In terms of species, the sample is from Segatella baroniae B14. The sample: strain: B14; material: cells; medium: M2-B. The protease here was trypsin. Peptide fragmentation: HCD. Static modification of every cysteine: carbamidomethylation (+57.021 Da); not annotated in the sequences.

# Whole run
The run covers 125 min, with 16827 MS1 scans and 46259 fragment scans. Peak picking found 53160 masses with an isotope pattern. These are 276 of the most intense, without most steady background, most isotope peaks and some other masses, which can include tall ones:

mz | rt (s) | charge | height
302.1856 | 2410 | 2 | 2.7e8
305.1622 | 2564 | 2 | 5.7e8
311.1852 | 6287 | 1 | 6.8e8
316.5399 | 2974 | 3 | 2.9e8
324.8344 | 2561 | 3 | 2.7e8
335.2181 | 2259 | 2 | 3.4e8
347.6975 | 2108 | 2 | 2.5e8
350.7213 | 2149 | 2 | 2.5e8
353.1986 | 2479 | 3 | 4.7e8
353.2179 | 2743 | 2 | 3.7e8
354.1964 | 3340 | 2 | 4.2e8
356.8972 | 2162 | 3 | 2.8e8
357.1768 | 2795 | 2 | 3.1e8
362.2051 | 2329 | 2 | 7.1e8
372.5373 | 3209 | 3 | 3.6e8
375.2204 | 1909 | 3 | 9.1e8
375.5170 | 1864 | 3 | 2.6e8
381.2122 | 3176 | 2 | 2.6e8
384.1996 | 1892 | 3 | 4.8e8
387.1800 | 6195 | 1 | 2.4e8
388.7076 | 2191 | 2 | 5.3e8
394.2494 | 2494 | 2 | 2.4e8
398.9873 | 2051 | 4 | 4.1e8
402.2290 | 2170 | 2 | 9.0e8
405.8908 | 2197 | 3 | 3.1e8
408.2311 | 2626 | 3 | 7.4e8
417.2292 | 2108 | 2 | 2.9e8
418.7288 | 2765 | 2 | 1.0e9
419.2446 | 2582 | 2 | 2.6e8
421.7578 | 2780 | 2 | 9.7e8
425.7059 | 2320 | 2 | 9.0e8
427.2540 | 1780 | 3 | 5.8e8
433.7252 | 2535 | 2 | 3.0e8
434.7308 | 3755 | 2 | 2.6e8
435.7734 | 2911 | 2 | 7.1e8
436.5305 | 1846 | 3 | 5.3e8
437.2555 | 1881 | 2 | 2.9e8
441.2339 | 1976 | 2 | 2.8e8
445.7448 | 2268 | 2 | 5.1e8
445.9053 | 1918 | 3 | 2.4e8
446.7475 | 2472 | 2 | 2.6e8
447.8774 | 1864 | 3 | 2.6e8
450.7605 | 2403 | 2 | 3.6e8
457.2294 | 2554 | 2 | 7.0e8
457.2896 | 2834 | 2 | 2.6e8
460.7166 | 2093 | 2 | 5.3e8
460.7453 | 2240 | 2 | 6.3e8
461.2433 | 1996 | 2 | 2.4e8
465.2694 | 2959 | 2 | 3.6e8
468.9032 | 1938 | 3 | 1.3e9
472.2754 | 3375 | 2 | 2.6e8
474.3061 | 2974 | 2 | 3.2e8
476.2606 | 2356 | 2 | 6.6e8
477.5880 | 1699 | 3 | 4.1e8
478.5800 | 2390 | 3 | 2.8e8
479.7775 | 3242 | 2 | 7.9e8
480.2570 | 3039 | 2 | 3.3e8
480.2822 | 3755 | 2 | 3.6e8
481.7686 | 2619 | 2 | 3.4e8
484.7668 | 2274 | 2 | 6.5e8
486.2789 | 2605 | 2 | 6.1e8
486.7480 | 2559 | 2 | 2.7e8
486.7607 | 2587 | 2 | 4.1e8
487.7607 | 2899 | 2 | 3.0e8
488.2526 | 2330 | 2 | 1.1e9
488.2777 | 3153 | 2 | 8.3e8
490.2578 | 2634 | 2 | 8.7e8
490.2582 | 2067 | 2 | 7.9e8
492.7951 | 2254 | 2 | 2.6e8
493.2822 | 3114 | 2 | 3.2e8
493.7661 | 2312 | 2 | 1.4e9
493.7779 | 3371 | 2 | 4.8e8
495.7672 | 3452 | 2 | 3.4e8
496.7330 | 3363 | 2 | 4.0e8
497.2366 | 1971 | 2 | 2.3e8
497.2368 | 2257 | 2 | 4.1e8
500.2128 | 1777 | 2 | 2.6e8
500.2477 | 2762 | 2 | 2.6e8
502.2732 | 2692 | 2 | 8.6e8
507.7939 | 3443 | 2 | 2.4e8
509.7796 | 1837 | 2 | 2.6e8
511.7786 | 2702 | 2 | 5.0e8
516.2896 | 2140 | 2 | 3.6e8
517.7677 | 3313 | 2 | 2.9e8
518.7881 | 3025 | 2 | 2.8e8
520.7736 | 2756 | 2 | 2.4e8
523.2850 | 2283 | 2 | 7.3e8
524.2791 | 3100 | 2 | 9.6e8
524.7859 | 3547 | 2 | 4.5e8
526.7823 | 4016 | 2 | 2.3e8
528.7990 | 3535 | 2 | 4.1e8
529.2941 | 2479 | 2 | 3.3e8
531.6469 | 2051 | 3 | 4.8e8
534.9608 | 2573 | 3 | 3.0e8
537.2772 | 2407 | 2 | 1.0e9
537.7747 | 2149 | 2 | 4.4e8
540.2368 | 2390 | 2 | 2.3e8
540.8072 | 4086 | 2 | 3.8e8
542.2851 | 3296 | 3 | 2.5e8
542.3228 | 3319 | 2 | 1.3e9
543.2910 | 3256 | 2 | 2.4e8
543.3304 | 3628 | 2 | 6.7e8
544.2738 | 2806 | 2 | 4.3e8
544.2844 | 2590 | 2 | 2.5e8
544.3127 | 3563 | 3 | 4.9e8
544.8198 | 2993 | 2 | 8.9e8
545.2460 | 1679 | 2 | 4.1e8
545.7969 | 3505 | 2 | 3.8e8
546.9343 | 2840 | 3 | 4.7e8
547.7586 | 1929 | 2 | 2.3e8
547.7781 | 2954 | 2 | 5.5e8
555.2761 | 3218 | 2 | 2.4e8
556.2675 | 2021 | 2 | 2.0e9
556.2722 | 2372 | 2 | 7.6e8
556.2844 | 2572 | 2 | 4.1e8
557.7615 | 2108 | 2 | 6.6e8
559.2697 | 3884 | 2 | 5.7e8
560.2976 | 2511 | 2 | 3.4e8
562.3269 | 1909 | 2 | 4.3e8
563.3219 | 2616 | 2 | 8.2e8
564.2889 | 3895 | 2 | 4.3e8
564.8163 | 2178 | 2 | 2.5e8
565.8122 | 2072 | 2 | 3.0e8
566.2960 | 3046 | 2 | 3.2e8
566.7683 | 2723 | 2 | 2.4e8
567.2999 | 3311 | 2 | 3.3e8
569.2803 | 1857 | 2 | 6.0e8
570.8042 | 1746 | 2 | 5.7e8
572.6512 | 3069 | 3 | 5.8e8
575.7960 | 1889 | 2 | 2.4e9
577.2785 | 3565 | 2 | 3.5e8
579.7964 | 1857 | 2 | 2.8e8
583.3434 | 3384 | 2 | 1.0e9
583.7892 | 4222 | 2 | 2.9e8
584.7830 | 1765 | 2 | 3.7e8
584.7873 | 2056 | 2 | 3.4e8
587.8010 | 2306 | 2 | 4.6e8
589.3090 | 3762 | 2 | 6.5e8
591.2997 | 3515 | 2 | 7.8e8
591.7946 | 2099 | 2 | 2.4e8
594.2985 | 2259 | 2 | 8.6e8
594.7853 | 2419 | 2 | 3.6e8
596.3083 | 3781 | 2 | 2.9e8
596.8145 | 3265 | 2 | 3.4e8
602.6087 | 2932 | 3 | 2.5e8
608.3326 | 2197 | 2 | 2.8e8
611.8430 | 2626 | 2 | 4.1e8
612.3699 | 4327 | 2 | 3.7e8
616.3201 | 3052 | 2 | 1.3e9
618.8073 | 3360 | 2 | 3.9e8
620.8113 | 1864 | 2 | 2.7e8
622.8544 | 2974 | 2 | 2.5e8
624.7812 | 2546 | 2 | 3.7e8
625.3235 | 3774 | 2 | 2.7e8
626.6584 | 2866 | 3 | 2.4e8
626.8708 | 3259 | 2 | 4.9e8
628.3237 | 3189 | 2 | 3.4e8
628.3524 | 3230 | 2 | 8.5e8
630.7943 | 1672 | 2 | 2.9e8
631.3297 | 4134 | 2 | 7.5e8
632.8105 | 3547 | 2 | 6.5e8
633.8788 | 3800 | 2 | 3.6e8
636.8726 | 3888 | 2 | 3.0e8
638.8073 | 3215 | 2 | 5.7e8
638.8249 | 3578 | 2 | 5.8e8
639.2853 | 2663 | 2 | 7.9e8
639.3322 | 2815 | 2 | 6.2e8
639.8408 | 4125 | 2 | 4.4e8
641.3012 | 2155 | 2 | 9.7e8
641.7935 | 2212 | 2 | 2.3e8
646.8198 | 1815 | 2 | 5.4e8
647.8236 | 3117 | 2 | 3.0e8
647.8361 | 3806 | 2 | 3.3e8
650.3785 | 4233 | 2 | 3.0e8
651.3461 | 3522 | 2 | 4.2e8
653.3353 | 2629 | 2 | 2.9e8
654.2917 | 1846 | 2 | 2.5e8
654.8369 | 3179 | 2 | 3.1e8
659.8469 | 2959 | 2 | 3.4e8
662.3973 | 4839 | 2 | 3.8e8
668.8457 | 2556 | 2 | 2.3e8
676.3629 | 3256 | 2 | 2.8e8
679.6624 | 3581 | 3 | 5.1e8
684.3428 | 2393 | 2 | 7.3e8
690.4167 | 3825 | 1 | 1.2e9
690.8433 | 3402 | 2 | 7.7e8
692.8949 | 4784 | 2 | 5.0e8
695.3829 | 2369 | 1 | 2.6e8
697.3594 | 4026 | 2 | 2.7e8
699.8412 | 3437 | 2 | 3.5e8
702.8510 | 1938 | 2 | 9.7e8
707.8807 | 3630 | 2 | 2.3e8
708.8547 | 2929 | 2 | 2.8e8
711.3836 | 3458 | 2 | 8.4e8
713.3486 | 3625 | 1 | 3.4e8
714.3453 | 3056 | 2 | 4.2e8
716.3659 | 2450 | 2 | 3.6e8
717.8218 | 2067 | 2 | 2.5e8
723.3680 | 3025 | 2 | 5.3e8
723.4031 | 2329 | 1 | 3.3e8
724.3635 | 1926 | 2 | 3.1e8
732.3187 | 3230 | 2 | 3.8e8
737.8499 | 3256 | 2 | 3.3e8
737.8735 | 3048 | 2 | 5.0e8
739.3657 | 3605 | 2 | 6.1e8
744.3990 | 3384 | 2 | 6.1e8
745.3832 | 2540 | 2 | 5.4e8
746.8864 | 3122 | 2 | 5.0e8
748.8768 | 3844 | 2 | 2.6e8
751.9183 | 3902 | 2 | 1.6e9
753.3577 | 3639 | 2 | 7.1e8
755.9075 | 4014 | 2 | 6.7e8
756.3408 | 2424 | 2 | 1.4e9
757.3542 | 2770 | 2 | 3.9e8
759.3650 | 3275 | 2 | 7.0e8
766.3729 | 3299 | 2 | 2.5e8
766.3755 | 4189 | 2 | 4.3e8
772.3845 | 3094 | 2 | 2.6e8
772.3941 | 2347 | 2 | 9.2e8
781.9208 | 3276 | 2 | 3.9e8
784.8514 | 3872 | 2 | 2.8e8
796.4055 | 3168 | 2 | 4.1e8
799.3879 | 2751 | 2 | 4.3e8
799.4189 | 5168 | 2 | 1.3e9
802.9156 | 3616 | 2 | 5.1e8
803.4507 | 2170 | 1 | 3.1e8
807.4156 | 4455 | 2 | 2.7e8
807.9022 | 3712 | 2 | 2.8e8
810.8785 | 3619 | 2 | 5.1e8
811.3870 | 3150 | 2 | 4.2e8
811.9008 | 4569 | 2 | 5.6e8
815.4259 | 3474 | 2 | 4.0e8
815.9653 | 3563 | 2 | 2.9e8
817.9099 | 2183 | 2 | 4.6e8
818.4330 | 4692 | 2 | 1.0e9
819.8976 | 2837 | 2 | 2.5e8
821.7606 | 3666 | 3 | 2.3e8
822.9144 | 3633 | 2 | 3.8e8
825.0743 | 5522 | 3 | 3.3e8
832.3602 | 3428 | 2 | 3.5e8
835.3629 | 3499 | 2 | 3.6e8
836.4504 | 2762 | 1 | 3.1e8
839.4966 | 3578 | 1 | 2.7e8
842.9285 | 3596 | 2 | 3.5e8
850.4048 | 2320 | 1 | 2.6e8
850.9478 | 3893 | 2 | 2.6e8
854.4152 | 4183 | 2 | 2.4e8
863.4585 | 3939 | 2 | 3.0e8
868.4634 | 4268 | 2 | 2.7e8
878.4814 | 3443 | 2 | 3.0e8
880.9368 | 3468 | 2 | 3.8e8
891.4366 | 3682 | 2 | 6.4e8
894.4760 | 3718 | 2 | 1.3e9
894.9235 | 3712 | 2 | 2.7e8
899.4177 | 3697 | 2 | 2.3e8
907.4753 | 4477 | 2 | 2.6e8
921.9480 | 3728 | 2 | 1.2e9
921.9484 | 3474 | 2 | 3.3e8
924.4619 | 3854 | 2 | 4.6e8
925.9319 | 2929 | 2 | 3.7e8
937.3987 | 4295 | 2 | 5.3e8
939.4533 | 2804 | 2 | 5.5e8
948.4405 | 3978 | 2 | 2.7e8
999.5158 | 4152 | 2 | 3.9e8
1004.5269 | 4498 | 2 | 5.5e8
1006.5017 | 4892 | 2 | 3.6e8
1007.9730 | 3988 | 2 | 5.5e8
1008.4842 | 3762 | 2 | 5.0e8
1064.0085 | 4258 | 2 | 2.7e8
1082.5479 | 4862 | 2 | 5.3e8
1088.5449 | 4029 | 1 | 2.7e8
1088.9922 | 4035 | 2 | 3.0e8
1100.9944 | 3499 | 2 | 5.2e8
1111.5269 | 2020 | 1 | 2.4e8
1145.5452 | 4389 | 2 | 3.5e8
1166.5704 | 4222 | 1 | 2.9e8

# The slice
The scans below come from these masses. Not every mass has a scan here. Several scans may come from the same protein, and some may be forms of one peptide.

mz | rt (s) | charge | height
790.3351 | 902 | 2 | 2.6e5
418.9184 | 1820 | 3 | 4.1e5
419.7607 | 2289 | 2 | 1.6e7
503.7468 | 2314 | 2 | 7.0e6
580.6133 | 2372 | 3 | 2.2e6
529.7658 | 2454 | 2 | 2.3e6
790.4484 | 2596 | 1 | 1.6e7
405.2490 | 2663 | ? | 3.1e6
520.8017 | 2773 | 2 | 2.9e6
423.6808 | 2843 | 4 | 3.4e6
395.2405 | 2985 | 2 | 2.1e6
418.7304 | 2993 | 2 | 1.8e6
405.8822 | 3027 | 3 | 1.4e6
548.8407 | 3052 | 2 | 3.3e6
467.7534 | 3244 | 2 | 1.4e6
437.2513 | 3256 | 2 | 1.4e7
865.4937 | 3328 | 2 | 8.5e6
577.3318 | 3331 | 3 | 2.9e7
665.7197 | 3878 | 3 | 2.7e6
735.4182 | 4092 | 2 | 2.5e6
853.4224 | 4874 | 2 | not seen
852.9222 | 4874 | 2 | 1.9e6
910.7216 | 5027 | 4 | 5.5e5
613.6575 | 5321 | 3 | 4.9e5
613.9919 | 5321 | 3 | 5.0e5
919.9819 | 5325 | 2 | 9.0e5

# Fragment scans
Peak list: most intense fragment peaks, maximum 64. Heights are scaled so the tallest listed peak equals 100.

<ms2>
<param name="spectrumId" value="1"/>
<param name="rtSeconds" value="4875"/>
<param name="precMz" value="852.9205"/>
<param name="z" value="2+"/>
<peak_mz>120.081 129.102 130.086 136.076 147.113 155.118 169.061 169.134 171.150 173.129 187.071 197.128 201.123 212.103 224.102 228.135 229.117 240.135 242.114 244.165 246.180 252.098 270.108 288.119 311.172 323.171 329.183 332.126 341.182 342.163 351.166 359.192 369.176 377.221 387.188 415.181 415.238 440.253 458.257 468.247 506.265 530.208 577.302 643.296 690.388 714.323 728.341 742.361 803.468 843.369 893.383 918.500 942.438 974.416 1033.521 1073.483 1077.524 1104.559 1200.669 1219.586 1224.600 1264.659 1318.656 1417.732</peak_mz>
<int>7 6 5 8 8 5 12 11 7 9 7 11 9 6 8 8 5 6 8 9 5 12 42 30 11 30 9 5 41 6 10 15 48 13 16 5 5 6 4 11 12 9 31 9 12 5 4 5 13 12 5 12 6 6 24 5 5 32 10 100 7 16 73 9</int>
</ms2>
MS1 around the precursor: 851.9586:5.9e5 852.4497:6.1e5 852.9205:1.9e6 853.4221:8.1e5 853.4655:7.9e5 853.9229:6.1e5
Peaks accounted for: 147.113 y1 +K; 246.180 y2 +V; 377.221 y3 +M; 506.265 y4 +E; 577.302 y5 +A; 690.388 y6 +I; 803.468 y7 +L; 918.500 y8 +D; 1033.521 y9 +D; 1104.559 y10 +A; 1219.586 y11 +D; 1318.656 y12 +V; 1417.732 y13 +V; 187.071 b2 +EG; 288.119 b3 +T; 387.188 b4 +V; 129.102 y1-H2O; 130.086 y1-NH3; 169.061 b2-H2O; 270.108 b3-H2O; 369.176 b4-H2O; 468.247 b5-H2O; 359.192 a4; 173.129 internal TV-CO; 201.123 internal TV; 229.117 internal DL; 332.126 internal AEM; 415.181 internal ADDL
Best candidate: EGTVVDADDLIAEMVK - 99%
From: Arginine--tRNA ligase (argS, D8DXE0, Segatella baroniae)

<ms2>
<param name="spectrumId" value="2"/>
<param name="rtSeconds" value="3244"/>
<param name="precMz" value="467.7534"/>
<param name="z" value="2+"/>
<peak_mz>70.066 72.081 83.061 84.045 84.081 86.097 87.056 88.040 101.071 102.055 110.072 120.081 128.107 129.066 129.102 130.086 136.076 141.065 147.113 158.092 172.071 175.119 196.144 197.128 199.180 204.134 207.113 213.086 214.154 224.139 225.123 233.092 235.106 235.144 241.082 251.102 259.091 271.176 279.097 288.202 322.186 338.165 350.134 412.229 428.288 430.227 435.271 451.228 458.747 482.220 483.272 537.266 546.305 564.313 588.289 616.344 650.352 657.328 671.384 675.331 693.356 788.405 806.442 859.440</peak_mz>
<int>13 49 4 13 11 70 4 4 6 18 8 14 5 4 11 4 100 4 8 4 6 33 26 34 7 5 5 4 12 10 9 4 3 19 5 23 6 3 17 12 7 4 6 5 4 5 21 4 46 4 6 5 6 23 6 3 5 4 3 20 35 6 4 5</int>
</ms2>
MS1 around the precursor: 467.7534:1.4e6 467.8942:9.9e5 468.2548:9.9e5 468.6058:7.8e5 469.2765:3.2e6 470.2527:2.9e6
Peaks accounted for: 175.119 y1 +R; 288.202 y2 +I; 435.271 y3 +F; 564.313 y4 +E; 693.356 y5 +E; 806.442 y6 +L; 158.092 y1-NH3; 271.176 y2-NH3; 546.305 y4-H2O; 224.139 b2-H2O; 225.123 b2-NH3; 482.220 b4-H2O; 101.071 a1; 214.154 a2; 458.747 precursor-H2O 2+; 84.045 imm. E-H2O; 86.097 imm. L/I; 102.055 imm. E; 120.081 imm. F
Best candidate: QLEEFIR - 99%
From: Probable ATP-binding protein YbiT (PBR_2560, D8DYR5, Segatella baroniae)

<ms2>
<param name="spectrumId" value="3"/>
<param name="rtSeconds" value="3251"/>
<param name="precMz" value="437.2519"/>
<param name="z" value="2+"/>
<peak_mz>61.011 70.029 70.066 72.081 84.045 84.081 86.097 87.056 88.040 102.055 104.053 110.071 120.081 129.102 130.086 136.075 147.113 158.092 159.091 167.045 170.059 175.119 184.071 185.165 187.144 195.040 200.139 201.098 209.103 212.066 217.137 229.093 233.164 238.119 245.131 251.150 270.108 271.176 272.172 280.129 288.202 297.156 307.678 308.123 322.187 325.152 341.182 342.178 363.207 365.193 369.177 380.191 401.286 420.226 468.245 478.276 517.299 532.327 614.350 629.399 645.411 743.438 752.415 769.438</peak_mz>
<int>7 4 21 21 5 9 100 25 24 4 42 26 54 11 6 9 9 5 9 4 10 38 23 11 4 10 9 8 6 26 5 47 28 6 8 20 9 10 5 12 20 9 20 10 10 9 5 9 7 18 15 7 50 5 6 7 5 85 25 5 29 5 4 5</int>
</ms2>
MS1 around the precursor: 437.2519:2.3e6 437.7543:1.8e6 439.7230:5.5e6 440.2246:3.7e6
Peaks accounted for: 175.119 y1 +R; 288.202 y2 +I; 401.286 y3 +L; 532.327 y4 +M; 645.411 y5 +I; 229.093 b2 +NN; 342.178 b3 +I; 158.092 y1-NH3; 271.176 y2-NH3; 212.066 b2-NH3; 325.152 b3-NH3; 87.056 a1; 201.098 a2; 217.137 internal IM-CO; 245.131 internal IM; 86.097 imm. L/I; 104.053 imm. M
Best candidate: NNIMLIR - 99%
From: Polysaccharide export protein, BexD/CtrA/VexA family (PBR_2012, D8DWH9, Segatella baroniae)

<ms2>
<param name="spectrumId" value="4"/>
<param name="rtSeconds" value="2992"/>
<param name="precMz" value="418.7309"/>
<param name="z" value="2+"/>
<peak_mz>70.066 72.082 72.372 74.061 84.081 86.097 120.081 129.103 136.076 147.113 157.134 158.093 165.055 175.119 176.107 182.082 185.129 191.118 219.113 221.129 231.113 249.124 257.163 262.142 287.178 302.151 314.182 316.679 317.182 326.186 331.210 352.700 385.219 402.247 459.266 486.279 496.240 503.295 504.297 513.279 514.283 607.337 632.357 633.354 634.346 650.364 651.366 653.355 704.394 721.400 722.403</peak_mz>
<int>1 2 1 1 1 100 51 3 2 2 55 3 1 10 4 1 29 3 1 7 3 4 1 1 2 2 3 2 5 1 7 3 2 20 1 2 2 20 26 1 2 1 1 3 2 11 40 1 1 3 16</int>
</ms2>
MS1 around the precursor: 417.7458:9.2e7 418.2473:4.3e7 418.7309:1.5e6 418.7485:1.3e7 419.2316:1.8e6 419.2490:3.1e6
Peaks accounted for: none made
Best candidate: no confident match
A peptide near this m/z would explain some peaks: LAFTAGVR, charge 2, m/z 417.75; its peaks: 175.119 y1; 185.129 b2; 331.210 y3; 402.247 y4; 503.295 y5; 650.364 y6; 721.400 y7

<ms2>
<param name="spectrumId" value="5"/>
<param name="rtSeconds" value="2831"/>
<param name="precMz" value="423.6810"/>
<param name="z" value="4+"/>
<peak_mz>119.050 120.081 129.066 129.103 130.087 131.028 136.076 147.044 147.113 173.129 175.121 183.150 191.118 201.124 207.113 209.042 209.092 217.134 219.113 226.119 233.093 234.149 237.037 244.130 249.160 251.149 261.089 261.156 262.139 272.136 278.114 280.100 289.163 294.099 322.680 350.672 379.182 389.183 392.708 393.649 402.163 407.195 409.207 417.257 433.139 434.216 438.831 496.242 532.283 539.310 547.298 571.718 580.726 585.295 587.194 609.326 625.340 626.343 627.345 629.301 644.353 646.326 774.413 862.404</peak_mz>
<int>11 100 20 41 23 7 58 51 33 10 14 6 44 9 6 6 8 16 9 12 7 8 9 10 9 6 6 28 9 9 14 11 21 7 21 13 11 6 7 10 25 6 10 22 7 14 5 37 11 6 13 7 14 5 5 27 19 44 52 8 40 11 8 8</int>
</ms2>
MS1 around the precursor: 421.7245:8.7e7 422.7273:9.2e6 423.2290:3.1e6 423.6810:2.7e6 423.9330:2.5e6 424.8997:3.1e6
Peaks accounted for: none made
Best candidate: no confident match

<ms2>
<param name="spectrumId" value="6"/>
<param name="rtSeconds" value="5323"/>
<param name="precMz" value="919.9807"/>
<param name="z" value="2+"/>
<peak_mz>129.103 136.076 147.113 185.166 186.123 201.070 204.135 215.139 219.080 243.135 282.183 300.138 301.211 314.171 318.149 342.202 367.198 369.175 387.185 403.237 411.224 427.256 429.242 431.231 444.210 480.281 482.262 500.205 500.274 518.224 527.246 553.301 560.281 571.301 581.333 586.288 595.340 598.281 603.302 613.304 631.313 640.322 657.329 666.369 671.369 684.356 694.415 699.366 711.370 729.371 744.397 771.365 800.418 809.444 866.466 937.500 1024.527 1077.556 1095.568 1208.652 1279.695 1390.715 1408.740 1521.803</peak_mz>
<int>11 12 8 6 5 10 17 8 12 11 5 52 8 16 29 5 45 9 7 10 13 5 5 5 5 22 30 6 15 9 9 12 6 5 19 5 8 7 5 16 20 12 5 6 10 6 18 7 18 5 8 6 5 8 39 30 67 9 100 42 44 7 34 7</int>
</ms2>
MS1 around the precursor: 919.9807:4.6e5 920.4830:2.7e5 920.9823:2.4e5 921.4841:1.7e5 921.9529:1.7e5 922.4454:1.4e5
Peaks accounted for: 147.113 y1 +K; 204.135 y2 +G; 367.198 y3 +Y; 480.281 y4 +I; 581.333 y5 +T; 694.415 y6 +L; 809.444 y7 +D; 866.466 y8 +G; 937.500 y9 +A; 1024.527 y10 +S; 1095.568 y11 +A; 1208.652 y12 +I; 1279.695 y13 +A; 1408.740 y14 +E; 1521.803 y15 +I; 219.080 b2 +MS; 318.149 b3 +V; 431.231 b4 +I; 560.281 b5 +E; 631.313 b6 +A; 744.397 b7 +I; 129.103 y1-H2O; 186.123 y2-H2O; 1077.556 y11-H2O; 1390.715 y14-H2O; 201.070 b2-H2O; 300.138 b3-H2O; 613.304 b6-H2O; 403.237 a4; 215.139 internal LT; 243.135 internal IE; 314.171 internal IEA; 342.202 internal VIE; 387.185 internal GDLT; 427.256 internal IEAI; 136.076 imm. Y
Best candidate: MSVIEAIASAGDLTIYGK - 99%
From: Polysaccharide export protein, BexD/CtrA/VexA family (PBR_2012, D8DWH9, Segatella baroniae)

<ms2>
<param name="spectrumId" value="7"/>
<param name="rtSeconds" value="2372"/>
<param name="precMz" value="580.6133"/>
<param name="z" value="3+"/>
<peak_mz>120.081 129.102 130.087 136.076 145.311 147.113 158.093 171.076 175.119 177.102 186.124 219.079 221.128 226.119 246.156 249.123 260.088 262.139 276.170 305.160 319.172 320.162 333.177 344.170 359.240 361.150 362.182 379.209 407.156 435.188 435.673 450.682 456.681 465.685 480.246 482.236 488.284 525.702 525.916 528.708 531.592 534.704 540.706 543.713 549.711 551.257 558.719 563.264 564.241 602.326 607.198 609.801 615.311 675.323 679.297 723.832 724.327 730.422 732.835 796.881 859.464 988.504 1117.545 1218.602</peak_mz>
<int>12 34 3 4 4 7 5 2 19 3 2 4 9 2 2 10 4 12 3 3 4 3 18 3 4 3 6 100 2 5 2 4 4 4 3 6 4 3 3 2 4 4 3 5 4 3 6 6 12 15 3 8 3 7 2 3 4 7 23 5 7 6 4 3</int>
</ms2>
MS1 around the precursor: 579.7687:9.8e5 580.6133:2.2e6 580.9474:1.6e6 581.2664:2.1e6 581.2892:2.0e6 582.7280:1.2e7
Peaks accounted for: 175.119 y1 +R; 246.156 y2 +A; 359.240 y3 +I; 488.284 y4 +E; 602.326 y5 +N; 730.422 y6 +K; 859.464 y7 +E; 988.504 y8 +E; 1117.545 y9 +E; 1218.602 y10 +T; 609.801 y10 2+; 675.323 y11 2+ +M; 732.835 y12 2+ +D; 796.881 y13 2+ +K; 531.592 y13 3+; 276.170 b2 +FK; 158.093 y1-NH3; 723.832 y12-H2O 2+; 724.327 y12-NH3 2+; 120.081 imm. F
Best candidate: FKDMTEEEKNEIAR - 99%
From: Arginine--tRNA ligase (argS, D8DXE0, Segatella baroniae)

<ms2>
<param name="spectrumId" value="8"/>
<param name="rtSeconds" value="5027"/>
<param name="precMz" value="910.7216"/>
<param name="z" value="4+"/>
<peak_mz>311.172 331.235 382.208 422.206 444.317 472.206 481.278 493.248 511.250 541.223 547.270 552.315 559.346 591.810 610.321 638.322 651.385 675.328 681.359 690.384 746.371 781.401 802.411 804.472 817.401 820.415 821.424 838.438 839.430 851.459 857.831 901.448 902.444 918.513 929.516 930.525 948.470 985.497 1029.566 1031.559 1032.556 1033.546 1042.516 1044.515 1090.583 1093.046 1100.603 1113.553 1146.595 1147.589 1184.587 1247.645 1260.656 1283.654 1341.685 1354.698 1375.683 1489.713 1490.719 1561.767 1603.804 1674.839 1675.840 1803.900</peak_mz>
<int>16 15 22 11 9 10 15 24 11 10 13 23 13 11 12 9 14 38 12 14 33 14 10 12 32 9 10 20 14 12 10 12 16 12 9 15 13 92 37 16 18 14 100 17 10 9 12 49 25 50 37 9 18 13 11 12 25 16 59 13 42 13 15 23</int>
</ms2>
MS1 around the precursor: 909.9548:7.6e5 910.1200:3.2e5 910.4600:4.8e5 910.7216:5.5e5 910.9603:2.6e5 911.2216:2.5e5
Peaks accounted for: none made
Best candidate: no peptide assigned

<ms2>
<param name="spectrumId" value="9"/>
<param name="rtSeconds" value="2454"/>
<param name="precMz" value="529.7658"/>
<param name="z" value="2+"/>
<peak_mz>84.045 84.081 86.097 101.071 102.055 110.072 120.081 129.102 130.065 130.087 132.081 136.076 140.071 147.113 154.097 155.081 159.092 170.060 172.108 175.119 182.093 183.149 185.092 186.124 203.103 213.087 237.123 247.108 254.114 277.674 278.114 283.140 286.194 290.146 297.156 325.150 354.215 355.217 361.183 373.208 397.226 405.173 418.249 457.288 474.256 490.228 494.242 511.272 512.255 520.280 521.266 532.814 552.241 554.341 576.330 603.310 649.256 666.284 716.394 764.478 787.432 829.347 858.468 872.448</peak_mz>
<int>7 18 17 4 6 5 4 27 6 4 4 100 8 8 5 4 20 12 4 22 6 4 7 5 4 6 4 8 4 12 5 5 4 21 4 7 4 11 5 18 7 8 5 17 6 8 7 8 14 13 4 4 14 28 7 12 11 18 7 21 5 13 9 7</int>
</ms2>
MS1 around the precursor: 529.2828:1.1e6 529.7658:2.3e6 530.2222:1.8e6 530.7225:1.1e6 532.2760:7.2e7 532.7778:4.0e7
Peaks accounted for: 147.113 y1 +K; 373.208 y3 +PE; 474.256 y4 +T; 872.448 y8; 129.102 y1-H2O; 130.087 y1-NH3; 84.045 imm. E-H2O; 84.081 imm. K-NH3; 86.097 imm. L/I; 102.055 imm. E; 159.092 imm. W
Best candidate: WGNNITPEK - 90%
From: Arginine--tRNA ligase (argS, D8DXE0, Segatella baroniae)
Probable second peptide in the scan: QAAALIEGER, charge 2, m/z 529.28; its peaks: 175.119 y1; 361.183 y3; 490.228 y4; 603.310 y5; 716.394 y6; 787.432 y7; 858.468 y8

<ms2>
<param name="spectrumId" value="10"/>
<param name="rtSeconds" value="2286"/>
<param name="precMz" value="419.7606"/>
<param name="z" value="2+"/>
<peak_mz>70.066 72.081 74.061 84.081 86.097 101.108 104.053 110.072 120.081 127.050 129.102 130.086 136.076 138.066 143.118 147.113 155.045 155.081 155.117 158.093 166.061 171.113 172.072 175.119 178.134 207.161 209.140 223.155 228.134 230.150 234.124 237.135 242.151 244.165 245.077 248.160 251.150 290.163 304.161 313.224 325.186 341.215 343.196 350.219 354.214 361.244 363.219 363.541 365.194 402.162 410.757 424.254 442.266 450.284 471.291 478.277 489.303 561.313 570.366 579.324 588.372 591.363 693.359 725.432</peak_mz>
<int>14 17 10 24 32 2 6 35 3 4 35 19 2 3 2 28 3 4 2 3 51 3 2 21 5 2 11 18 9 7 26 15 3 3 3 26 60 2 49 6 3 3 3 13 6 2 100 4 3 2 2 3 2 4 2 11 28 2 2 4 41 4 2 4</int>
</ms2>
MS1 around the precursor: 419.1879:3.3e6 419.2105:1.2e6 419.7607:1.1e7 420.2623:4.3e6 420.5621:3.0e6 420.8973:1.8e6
Peaks accounted for: 147.113 y1 +K; 248.160 y2 +T; 361.244 y3 +L; 489.303 y5 +AG; 588.372 y6 +V; 725.432 y7 +H; 363.219 y7 2+; 251.150 b2 +IH; 350.219 b3 +V; 478.277 b5 +AG; 591.363 b6 +L; 129.102 y1-H2O; 130.086 y1-NH3; 230.150 y2-H2O; 471.291 y5-H2O; 570.366 y6-H2O; 354.214 y7-H2O 2+; 223.155 a2; 450.284 a5; 410.757 precursor-H2O 2+; 143.118 internal VA-CO; 171.113 internal VA; 209.140 internal HV-CO; 228.134 internal VAG; 237.135 internal HV; 242.151 internal AGL; 343.196 internal AGLT; 365.194 internal HVAG; 72.081 imm. V; 74.061 imm. T; 84.081 imm. K-NH3; 86.097 imm. L/I; 101.108 imm. K; 110.072 imm. H
Best candidate: IHVAGLTK - 99%
From: Polysaccharide export protein, BexD/CtrA/VexA family (PBR_2012, D8DWH9, Segatella baroniae)

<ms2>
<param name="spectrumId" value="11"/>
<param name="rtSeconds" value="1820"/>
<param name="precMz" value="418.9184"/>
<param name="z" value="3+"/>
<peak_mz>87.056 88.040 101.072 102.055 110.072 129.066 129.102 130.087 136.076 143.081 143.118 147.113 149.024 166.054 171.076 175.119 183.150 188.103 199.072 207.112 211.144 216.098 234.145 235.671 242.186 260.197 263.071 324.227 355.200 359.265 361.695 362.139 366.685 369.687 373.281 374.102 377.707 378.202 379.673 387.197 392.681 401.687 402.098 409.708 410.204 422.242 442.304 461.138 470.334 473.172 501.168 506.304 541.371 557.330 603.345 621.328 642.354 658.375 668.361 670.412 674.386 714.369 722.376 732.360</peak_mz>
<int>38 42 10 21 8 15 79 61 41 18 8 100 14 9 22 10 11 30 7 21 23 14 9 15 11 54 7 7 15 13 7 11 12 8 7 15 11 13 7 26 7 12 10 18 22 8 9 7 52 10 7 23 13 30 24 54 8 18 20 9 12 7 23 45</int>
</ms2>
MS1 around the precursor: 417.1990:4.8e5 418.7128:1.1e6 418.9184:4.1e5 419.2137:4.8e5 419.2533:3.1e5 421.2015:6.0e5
Peaks accounted for: 147.113 y1 +K; 260.197 y2 +I; 373.281 y3 +L; 470.334 y4 +P; 235.671 y4 2+; 541.371 y5 +A; 670.412 y6 +E; 129.102 b2 2+ +KK; 130.087 y1-NH3; 242.186 y2-H2O; 324.227 internal PLI; 101.072 imm. Q; 102.055 imm. E
Best candidate: KKAEQEAPLIK - 99%
From: Arginine--tRNA ligase (argS, D8DXE0, Segatella baroniae)
Probable second peptide in the scan: NTDM[Oxidation]VLK, charge 2, m/z 418.71; its peaks: 216.098 b2; 359.265 y3; 506.304 y4; 621.328 y5; 722.376 y6

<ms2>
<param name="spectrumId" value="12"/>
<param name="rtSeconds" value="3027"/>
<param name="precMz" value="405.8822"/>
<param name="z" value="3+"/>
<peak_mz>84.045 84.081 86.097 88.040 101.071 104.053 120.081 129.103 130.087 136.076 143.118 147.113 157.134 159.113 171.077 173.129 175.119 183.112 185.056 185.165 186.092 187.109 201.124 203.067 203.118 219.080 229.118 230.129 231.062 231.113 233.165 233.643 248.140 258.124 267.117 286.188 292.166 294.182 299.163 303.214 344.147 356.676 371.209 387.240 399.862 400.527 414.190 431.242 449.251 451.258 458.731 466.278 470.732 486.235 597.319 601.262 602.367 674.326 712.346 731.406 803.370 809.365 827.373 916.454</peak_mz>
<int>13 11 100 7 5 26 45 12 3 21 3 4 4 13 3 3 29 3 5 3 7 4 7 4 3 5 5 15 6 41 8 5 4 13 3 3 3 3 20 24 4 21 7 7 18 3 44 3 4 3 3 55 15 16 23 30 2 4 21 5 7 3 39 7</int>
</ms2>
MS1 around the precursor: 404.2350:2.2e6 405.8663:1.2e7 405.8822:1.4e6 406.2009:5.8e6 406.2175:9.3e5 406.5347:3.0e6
Peaks accounted for: 147.113 y1 +K; 294.182 y2 +F; 431.242 y3 +H; 674.326 y5 +QD; 803.370 y6 +E; 916.454 y7 +L; 458.731 y7 2+; 201.124 b2 +LS; 129.103 y1-H2O; 130.087 y1-NH3; 183.112 b2-H2O; 173.129 a2; 84.045 imm. E-H2O; 84.081 imm. K-NH3; 86.097 imm. L/I; 88.040 imm. D; 101.071 imm. Q; 120.081 imm. F
Best candidate: LSVLEQDHFK - 99%
From: Probable ATP-binding protein YbiT (PBR_2560, D8DYR5, Segatella baroniae)
Probable second peptide in the scan: QFIDDMYKR, charge 3, m/z 405.87; its peaks: 175.119 y1; 303.214 y2; 466.278 y3; 597.319 y4; 712.346 y5; 827.373 y6

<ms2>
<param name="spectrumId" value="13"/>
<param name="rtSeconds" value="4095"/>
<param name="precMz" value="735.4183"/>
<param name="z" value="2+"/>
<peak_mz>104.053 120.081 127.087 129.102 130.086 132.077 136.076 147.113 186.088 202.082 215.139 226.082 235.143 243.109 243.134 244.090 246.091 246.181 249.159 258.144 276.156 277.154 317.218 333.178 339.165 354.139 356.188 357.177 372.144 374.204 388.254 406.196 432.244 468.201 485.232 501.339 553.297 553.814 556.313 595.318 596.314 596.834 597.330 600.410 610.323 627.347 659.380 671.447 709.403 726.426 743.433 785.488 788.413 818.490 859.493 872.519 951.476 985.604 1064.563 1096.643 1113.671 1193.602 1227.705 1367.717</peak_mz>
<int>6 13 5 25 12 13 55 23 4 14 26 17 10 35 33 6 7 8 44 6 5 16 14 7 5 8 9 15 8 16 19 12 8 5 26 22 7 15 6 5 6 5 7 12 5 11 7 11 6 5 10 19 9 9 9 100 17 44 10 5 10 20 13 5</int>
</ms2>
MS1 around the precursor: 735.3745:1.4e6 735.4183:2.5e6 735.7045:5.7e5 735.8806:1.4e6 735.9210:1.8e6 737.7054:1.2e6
Peaks accounted for: 147.113 y1 +K; 246.181 y2 +V; 317.218 y3 +A; 388.254 y4 +A; 501.339 y5 +L; 600.410 y6 +V; 671.447 y7 +A; 785.488 y8 +N; 872.519 y9 +S; 985.604 y10 +I; 1113.671 y11 +Q; 1227.705 y12 +N; 243.134 b2 +IE; 357.177 b3 +N; 485.232 b4 +Q; 129.102 y1-H2O; 130.086 y1-NH3; 1096.643 y11-NH3; 339.165 b3-H2O; 1064.563 b10-H2O; 215.139 a2; 186.088 internal NA; 202.082 internal SN; 226.082 internal EN-H2O; 243.109 internal NQ; 244.090 internal EN
Best candidate: IENQISNAVLAAVK - 99%
From: Arginine--tRNA ligase (argS, D8DXE0, Segatella baroniae)
Probable second peptide in the scan: YIELYENIVGEK, charge 2, m/z 735.38; its peaks: 276.156 y2; 277.154 b2; 333.178 y3; 406.196 b3; 432.244 y4; 788.413 y7; 951.476 y8; 1193.602 y10

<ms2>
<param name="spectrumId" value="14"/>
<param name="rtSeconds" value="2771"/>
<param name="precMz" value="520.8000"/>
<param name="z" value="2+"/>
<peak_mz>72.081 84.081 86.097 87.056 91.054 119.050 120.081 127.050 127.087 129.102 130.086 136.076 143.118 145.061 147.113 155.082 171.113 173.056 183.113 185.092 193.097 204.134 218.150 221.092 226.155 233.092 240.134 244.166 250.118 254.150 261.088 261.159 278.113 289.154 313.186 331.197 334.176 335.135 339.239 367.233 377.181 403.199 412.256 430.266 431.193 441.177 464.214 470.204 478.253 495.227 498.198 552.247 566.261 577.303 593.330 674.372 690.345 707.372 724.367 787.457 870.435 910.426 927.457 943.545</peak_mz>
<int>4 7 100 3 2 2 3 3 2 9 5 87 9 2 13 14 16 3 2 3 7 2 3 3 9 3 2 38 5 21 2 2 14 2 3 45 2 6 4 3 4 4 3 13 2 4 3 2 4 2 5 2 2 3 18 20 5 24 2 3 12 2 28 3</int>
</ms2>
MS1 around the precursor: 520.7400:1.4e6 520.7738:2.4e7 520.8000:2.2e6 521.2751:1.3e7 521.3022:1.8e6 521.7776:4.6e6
Peaks accounted for: 147.113 y1 +K; 478.253 y4 +TTE; 674.372 y6 +PV; 787.457 y7 +I; 943.545 y9 +GV; 155.082 b2 +PG; 254.150 b3 +V; 367.233 b4 +I; 129.102 y1-H2O; 130.086 y1-NH3; 127.087 a2; 226.155 a3; 339.239 a4; 72.081 imm. V; 84.081 imm. K-NH3; 86.097 imm. L/I
Best candidate: PGVIPVTTEK - 99%
From: Polysaccharide export protein, BexD/CtrA/VexA family (PBR_2012, D8DWH9, Segatella baroniae)

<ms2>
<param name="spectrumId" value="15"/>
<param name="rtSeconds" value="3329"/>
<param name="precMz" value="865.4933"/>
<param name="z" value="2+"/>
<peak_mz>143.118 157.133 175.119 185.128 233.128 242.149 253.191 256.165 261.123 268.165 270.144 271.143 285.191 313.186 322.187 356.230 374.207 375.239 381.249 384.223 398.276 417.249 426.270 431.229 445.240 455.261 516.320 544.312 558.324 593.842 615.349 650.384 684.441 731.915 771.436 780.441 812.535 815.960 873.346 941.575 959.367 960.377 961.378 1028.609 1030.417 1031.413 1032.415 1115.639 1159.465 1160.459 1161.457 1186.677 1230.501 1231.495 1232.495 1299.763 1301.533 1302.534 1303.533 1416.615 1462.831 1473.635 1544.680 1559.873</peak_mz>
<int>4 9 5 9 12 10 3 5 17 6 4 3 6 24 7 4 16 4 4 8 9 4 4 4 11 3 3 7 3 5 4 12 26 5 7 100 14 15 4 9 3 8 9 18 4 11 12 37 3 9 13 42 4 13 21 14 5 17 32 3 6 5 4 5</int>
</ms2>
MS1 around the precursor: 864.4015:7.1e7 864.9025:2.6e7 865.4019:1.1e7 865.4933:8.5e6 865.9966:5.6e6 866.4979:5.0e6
Peaks accounted for: 175.119 y1 +R; 375.239 y3 +TV; 684.441 y6 +PIV; 812.535 y7 +K; 941.575 y8 +E; 1028.609 y9 +S; 1115.639 y10 +S; 558.324 y10 2+; 1186.677 y11 +A; 593.842 y11 2+; 1299.763 y12 +L; 650.384 y12 2+; 1462.831 y13 +Y; 731.915 y13 2+; 1559.873 y14 +P; 780.441 y14 2+; 815.960 y15 2+ +A; 268.165 b3 +VAP; 431.229 b4 +Y; 544.312 b5 +L; 615.349 b6 +A; 771.436 y14-H2O 2+; 143.118 a2; 516.320 a5; 157.133 internal LA-CO; 185.128 internal LA; 233.128 internal PY-CO; 261.123 internal PY; 374.207 internal PYL
Best candidate: VAPYLASSEKPIVTVR - 99%
From: Polysaccharide export protein, BexD/CtrA/VexA family (PBR_2012, D8DWH9, Segatella baroniae)

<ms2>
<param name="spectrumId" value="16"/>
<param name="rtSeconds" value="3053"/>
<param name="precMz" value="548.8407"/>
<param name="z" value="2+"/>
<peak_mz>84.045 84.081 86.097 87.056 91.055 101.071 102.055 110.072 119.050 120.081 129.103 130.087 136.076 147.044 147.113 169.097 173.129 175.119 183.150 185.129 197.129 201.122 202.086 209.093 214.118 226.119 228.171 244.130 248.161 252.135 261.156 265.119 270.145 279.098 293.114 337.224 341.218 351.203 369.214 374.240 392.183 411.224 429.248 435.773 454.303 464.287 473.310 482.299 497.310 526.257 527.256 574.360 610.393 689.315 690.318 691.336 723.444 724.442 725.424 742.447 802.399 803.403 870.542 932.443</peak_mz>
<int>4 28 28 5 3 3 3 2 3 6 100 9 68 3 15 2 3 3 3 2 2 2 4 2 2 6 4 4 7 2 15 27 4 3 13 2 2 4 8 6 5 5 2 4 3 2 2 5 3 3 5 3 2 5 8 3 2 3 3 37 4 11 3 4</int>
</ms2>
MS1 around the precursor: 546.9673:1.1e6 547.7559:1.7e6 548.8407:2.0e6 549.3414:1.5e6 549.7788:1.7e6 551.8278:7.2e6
Peaks accounted for: 147.113 y1 +K; 261.156 y2 +N; 374.240 y3 +L; 228.171 b2 +VK; 723.444 b7; 129.103 y1-H2O; 130.087 y1-NH3; 244.130 y2-NH3; 84.081 imm. K-NH3; 86.097 imm. L/I; 87.056 imm. N
Best candidate: VKPGILDLNK - 55%
From: Two-component system sensor histidine kinase/response regulator, hybrid (PBR_0339, D8DXZ0, Segatella baroniae), if the peptide is right

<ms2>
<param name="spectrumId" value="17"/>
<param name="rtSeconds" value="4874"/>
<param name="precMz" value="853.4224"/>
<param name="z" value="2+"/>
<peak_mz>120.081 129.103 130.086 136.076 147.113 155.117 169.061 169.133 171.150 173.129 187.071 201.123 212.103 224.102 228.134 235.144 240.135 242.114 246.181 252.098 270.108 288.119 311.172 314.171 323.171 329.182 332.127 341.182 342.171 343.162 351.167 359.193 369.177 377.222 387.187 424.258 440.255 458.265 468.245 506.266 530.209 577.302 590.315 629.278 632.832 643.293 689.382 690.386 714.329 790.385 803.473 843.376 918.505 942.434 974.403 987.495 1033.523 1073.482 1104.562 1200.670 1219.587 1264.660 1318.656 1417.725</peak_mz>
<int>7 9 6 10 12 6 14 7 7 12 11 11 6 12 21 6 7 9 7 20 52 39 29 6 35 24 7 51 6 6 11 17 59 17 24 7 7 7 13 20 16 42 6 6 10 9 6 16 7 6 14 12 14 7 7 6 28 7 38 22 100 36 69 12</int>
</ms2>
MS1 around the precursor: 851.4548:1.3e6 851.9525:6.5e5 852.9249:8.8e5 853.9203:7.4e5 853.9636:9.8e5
Peaks accounted for: 147.113 y1 +K; 246.181 y2 +V; 377.222 y3 +M; 506.266 y4 +E; 577.302 y5 +A; 690.386 y6 +I; 803.473 y7 +L; 918.505 y8 +D; 1033.523 y9 +D; 1104.562 y10 +A; 1219.587 y11 +D; 1318.656 y12 +V; 1417.725 y13 +V; 187.071 b2 +EG; 288.119 b3 +T; 387.187 b4 +V; 129.103 y1-H2O; 130.086 y1-NH3; 169.061 b2-H2O; 270.108 b3-H2O; 369.177 b4-H2O; 468.245 b5-H2O; 359.193 a4; 173.129 internal TV-CO; 201.123 internal TV; 314.171 internal VVD; 332.127 internal AEM
Best candidate: EGTVVDADDLIAEMVK picked at isotope +1 - 99%
From: Arginine--tRNA ligase (argS, D8DXE0, Segatella baroniae)

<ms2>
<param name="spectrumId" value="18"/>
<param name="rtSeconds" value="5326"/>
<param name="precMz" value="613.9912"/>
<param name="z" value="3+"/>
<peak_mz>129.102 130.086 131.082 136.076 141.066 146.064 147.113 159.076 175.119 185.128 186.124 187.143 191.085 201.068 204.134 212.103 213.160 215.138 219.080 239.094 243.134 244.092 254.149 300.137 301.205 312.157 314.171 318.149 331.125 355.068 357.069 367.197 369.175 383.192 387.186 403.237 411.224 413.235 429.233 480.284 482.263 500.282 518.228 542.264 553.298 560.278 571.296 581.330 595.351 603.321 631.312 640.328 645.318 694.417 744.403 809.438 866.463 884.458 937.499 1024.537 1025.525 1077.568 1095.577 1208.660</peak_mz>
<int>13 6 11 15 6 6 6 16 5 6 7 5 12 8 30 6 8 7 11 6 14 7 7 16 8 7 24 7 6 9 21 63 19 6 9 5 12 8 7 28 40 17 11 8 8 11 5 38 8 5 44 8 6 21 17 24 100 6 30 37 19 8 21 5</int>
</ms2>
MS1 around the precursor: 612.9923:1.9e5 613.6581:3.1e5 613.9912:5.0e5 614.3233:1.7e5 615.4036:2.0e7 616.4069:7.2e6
Peaks accounted for: 147.113 y1 +K; 204.134 y2 +G; 367.197 y3 +Y; 480.284 y4 +I; 581.330 y5 +T; 694.417 y6 +L; 809.438 y7 +D; 866.463 y8 +G; 937.499 y9 +A; 1024.537 y10 +S; 1095.577 y11 +A; 1208.660 y12 +I; 219.080 b2 +MS; 318.149 b3 +V; 560.278 b5 +IE; 631.312 b6 +A; 744.403 b7 +I; 129.102 y1-H2O; 130.086 y1-NH3; 186.124 y2-H2O; 1077.568 y11-H2O; 201.068 b2-H2O; 300.137 b3-H2O; 542.264 b5-H2O; 884.458 b9-H2O; 191.085 a2; 603.321 a6; 131.082 internal AS-CO; 141.066 internal AS-H2O; 159.076 internal AS; 185.128 internal AI; 187.143 internal LT-CO; 213.160 internal VI; 215.138 internal LT; 243.134 internal IE; 244.092 internal AGD; 314.171 internal IEA; 331.125 internal SAGD; 387.186 internal GDLT; 429.233 internal SVIE; 136.076 imm. Y
Best candidate: MSVIEAIASAGDLTIYGK picked at isotope +1 - 99%
From: Polysaccharide export protein, BexD/CtrA/VexA family (PBR_2012, D8DWH9, Segatella baroniae)

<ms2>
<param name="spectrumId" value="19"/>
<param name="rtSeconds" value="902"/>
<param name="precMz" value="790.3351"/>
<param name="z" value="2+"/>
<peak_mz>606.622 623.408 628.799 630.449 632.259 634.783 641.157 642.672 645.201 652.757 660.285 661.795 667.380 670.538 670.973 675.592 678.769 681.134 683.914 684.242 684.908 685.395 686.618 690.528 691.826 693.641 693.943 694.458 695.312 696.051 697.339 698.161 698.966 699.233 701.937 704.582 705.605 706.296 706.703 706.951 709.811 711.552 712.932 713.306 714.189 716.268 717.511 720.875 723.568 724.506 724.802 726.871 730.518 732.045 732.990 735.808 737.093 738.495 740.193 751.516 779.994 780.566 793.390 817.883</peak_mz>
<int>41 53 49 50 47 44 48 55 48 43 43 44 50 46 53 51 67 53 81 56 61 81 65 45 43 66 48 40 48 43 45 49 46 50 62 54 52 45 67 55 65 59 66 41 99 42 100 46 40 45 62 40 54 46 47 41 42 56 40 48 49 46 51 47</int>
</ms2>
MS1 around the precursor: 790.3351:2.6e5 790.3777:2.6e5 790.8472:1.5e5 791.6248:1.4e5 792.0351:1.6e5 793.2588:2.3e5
Peaks accounted for: none made
Best candidate: unknown

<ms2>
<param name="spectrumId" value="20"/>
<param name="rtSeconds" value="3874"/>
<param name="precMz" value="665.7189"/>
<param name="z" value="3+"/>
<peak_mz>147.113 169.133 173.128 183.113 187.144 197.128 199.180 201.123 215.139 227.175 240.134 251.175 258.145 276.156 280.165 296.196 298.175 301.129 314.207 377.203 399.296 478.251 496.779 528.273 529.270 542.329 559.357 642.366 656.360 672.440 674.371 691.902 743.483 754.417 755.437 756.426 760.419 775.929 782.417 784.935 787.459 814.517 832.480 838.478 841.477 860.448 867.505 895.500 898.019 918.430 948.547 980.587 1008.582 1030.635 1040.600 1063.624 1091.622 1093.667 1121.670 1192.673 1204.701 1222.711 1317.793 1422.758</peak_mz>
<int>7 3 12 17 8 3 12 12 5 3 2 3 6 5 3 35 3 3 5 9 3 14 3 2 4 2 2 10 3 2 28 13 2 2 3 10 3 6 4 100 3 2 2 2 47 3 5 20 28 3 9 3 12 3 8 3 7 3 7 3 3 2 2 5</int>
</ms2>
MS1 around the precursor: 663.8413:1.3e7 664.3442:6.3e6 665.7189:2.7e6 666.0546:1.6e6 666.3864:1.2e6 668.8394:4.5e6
Against scan 14, the neutral mass is about 954.55 Da heavier. Recurring here: scan 14's y1, y4, y6 and y7.
Peaks accounted for: 147.113 y1 +K; 276.156 y2 +E; 377.203 y3 +T; 478.251 y4 +T; 674.371 y6 +PV; 787.459 y7 +I; 1040.600 y10 +PGV; 642.366 y12 2+ +SR; 691.902 y13 2+ +V; 756.426 y14 2+ +E; 784.935 y15 2+ +G; 841.477 y16 2+ +I; 898.019 y17 2+ +L; 948.547 y18 2+ +T; 201.123 b2 +VT; 314.207 b3 +L; 258.145 y2-H2O; 656.360 y6-H2O; 775.929 y15-H2O 2+; 832.480 y16-H2O 2+; 183.113 b2-H2O; 296.196 b3-H2O; 1091.622 b11-H2O; 173.128 a2; 169.133 internal PV-CO; 187.144 internal TL-CO; 197.128 internal PV; 199.180 internal LI-CO; 215.139 internal TL; 227.175 internal LI; 280.165 internal PVT-H2O; 298.175 internal PVT
Best candidate: VTLIGEVSRPGVIPVTTEK - 99%
From: Polysaccharide export protein, BexD/CtrA/VexA family (PBR_2012, D8DWH9, Segatella baroniae)

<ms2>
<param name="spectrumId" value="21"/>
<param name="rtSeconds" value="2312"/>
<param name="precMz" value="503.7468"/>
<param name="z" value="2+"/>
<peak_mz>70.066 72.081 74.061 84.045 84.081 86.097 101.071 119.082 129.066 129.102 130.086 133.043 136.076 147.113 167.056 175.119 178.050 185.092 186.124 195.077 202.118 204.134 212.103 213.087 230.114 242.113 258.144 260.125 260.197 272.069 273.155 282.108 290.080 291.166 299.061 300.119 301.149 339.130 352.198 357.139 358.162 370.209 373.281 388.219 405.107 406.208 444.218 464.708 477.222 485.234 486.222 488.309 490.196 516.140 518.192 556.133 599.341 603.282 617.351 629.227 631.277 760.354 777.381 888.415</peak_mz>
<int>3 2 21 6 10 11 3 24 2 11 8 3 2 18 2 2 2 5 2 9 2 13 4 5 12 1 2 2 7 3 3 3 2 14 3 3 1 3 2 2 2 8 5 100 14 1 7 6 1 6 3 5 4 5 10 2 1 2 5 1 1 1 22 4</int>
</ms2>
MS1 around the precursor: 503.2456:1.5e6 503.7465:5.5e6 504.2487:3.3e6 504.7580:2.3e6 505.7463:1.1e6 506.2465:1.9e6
Peaks accounted for: 147.113 y1 +K; 260.197 y2 +I; 373.281 y3 +L; 488.309 y4 +D; 617.351 y5 +E; 777.381 y6 +C; 230.114 b2 +TQ; 129.102 y1-H2O; 130.086 y1-NH3; 599.341 y5-H2O; 760.354 y6-NH3; 888.415 y7-NH3; 444.218 y7-H2O 2+; 212.103 b2-H2O; 213.087 b2-NH3; 74.061 a1; 202.118 a2; 358.162 internal EDL; 405.107 internal CED; 518.192 internal CEDL; 84.045 imm. E-H2O; 84.081 imm. K-NH3; 86.097 imm. L/I; 101.071 imm. Q; 133.043 imm. C(cam)
Best candidate: TQCEDLIK - 99%
From: Polysaccharide export protein, BexD/CtrA/VexA family (PBR_2012, D8DWH9, Segatella baroniae)

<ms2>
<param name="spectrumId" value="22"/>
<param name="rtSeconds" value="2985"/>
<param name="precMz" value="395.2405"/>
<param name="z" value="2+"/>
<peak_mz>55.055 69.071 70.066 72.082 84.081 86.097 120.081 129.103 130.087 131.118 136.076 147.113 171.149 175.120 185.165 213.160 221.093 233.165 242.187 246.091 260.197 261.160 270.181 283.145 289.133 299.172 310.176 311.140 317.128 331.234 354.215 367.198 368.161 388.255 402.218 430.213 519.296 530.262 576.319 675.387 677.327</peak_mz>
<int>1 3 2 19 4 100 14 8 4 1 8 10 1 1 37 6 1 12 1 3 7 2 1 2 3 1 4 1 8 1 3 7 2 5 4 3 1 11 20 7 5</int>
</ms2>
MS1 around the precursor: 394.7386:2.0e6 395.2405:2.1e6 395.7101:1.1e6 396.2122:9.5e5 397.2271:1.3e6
Peaks accounted for: 147.113 y1 +K; 260.197 y2 +L; 331.234 y3 +A; 388.255 y4 +G; 519.296 y5 +M; 576.319 y6 +G; 675.387 y7 +V; 213.160 b2 +IV; 270.181 b3 +G; 129.103 y1-H2O; 130.087 y1-NH3; 185.165 a2; 242.187 a3; 246.091 internal GMG; 317.128 internal GMGA; 72.082 imm. V; 84.081 imm. K-NH3; 86.097 imm. L/I
Best candidate: IVGMGALK picked at isotope +1 - 99%
From: Arginine--tRNA ligase (argS, D8DXE0, Segatella baroniae)

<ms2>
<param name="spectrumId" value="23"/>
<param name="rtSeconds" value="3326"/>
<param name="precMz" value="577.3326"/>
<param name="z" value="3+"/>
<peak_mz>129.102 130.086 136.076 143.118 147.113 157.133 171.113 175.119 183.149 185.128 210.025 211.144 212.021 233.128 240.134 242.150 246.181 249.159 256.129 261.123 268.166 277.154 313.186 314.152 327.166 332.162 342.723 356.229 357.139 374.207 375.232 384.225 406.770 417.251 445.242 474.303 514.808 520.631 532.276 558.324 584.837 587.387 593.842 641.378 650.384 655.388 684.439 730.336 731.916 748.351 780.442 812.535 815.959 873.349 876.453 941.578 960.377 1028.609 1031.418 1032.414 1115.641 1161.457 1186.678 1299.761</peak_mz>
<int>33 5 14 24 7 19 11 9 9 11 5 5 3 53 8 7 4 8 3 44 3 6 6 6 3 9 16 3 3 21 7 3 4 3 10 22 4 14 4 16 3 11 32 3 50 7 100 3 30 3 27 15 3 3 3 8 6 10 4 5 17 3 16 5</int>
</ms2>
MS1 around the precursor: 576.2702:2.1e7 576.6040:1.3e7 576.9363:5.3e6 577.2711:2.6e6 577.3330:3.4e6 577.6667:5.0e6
The same neutral mass as scan 15, in a different charge state and at about the same time. Shared peaks include that scan's y10 2+, y11, y11 2+, y12, y12 2+, y13 2+, y14 2+ and y15 2+.
Peaks accounted for: 175.119 y1 +R; 375.232 y3 +TV; 474.303 y4 +V; 587.387 y5 +I; 684.439 y6 +P; 342.723 y6 2+; 812.535 y7 +K; 406.770 y7 2+; 941.578 y8 +E; 1028.609 y9 +S; 514.808 y9 2+; 1115.641 y10 +S; 558.324 y10 2+; 1186.678 y11 +A; 593.842 y11 2+; 1299.761 y12 +L; 650.384 y12 2+; 731.916 y13 2+ +Y; 780.442 y14 2+ +P; 520.631 y14 3+; 815.959 y15 2+ +A; 171.113 b2 +VA; 268.166 b3 +P; 584.837 y11-H2O 2+; 641.378 y12-H2O 2+; 143.118 a2; 157.133 internal LA-CO; 183.149 internal PI-CO; 185.128 internal LA; 211.144 internal PI; 233.128 internal PY-CO; 249.159 internal YL-CO; 261.123 internal PY; 277.154 internal YL; 332.162 internal APY; 374.207 internal PYL; 445.242 internal APYL; 532.276 internal PYLAS; 136.076 imm. Y
Best candidate: VAPYLASSEKPIVTVR - 99%
From: Polysaccharide export protein, BexD/CtrA/VexA family (PBR_2012, D8DWH9, Segatella baroniae)

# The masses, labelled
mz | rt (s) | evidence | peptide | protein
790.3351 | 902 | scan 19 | no label | -
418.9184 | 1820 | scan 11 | KKAEQEAPLIK | argS
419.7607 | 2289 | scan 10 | IHVAGLTK | Polysaccharide export protein, BexD/CtrA/VexA family (D8DWH9)
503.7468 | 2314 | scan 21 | TQCEDLIK | Polysaccharide export protein, BexD/CtrA/VexA family (D8DWH9)
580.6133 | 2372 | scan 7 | FKDMTEEEKNEIAR | argS
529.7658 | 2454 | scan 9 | WGNNITPEK | argS
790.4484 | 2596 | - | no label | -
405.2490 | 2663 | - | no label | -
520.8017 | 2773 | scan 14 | PGVIPVTTEK | Polysaccharide export protein, BexD/CtrA/VexA family (D8DWH9)
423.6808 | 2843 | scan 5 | no label | -
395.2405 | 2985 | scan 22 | IVGMGALK picked at isotope +1 | argS
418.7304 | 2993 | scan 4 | no label | -
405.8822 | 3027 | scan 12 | LSVLEQDHFK | Probable ATP-binding protein YbiT (D8DYR5)
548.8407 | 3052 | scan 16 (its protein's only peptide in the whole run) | VKPGILDLNK (uncertain) | Two-component system sensor histidine kinase/response regulator, hybrid (D8DXZ0), if the peptide is right (rests on one peptide)
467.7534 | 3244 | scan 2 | QLEEFIR | Probable ATP-binding protein YbiT (D8DYR5)
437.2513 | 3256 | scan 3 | NNIMLIR | Polysaccharide export protein, BexD/CtrA/VexA family (D8DWH9)
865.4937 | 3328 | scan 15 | VAPYLASSEKPIVTVR | Polysaccharide export protein, BexD/CtrA/VexA family (D8DWH9)
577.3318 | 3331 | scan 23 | VAPYLASSEKPIVTVR | Polysaccharide export protein, BexD/CtrA/VexA family (D8DWH9)
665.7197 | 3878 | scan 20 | VTLIGEVSRPGVIPVTTEK | Polysaccharide export protein, BexD/CtrA/VexA family (D8DWH9)
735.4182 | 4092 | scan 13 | IENQISNAVLAAVK | argS
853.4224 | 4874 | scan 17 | EGTVVDADDLIAEMVK picked at isotope +1 | argS
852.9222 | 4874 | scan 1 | EGTVVDADDLIAEMVK | argS
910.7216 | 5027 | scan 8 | no label | -
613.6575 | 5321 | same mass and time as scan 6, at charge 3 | MSVIEAIASAGDLTIYGK | Polysaccharide export protein, BexD/CtrA/VexA family (D8DWH9)
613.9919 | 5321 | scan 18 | MSVIEAIASAGDLTIYGK picked at isotope +1 | Polysaccharide export protein, BexD/CtrA/VexA family (D8DWH9)
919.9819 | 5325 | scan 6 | MSVIEAIASAGDLTIYGK | Polysaccharide export protein, BexD/CtrA/VexA family (D8DWH9)

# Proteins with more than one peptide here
- Scans 1, 7, 9, 11, 13, 17 and 22: 6 peptides of Arginine--tRNA ligase (argS, D8DXE0, Segatella baroniae). These scans cover residues 3-16, 179-187, 230-240, 408-423 and 435-456 of its 605 residues.
- Scans 2 and 12: 2 peptides of Probable ATP-binding protein YbiT (PBR_2560, D8DYR5, Segatella baroniae). These scans cover residues 66-75 and 264-270 of its 538 residues.
- Scans 3, 6, 10, 14, 15, 18, 20, 21 and 23: 7 peptides of Polysaccharide export protein, BexD/CtrA/VexA family (PBR_2012, D8DWH9, Segatella baroniae). These scans cover residues 90-105, 108-123, 129-165 and 167-173 of its 246 residues.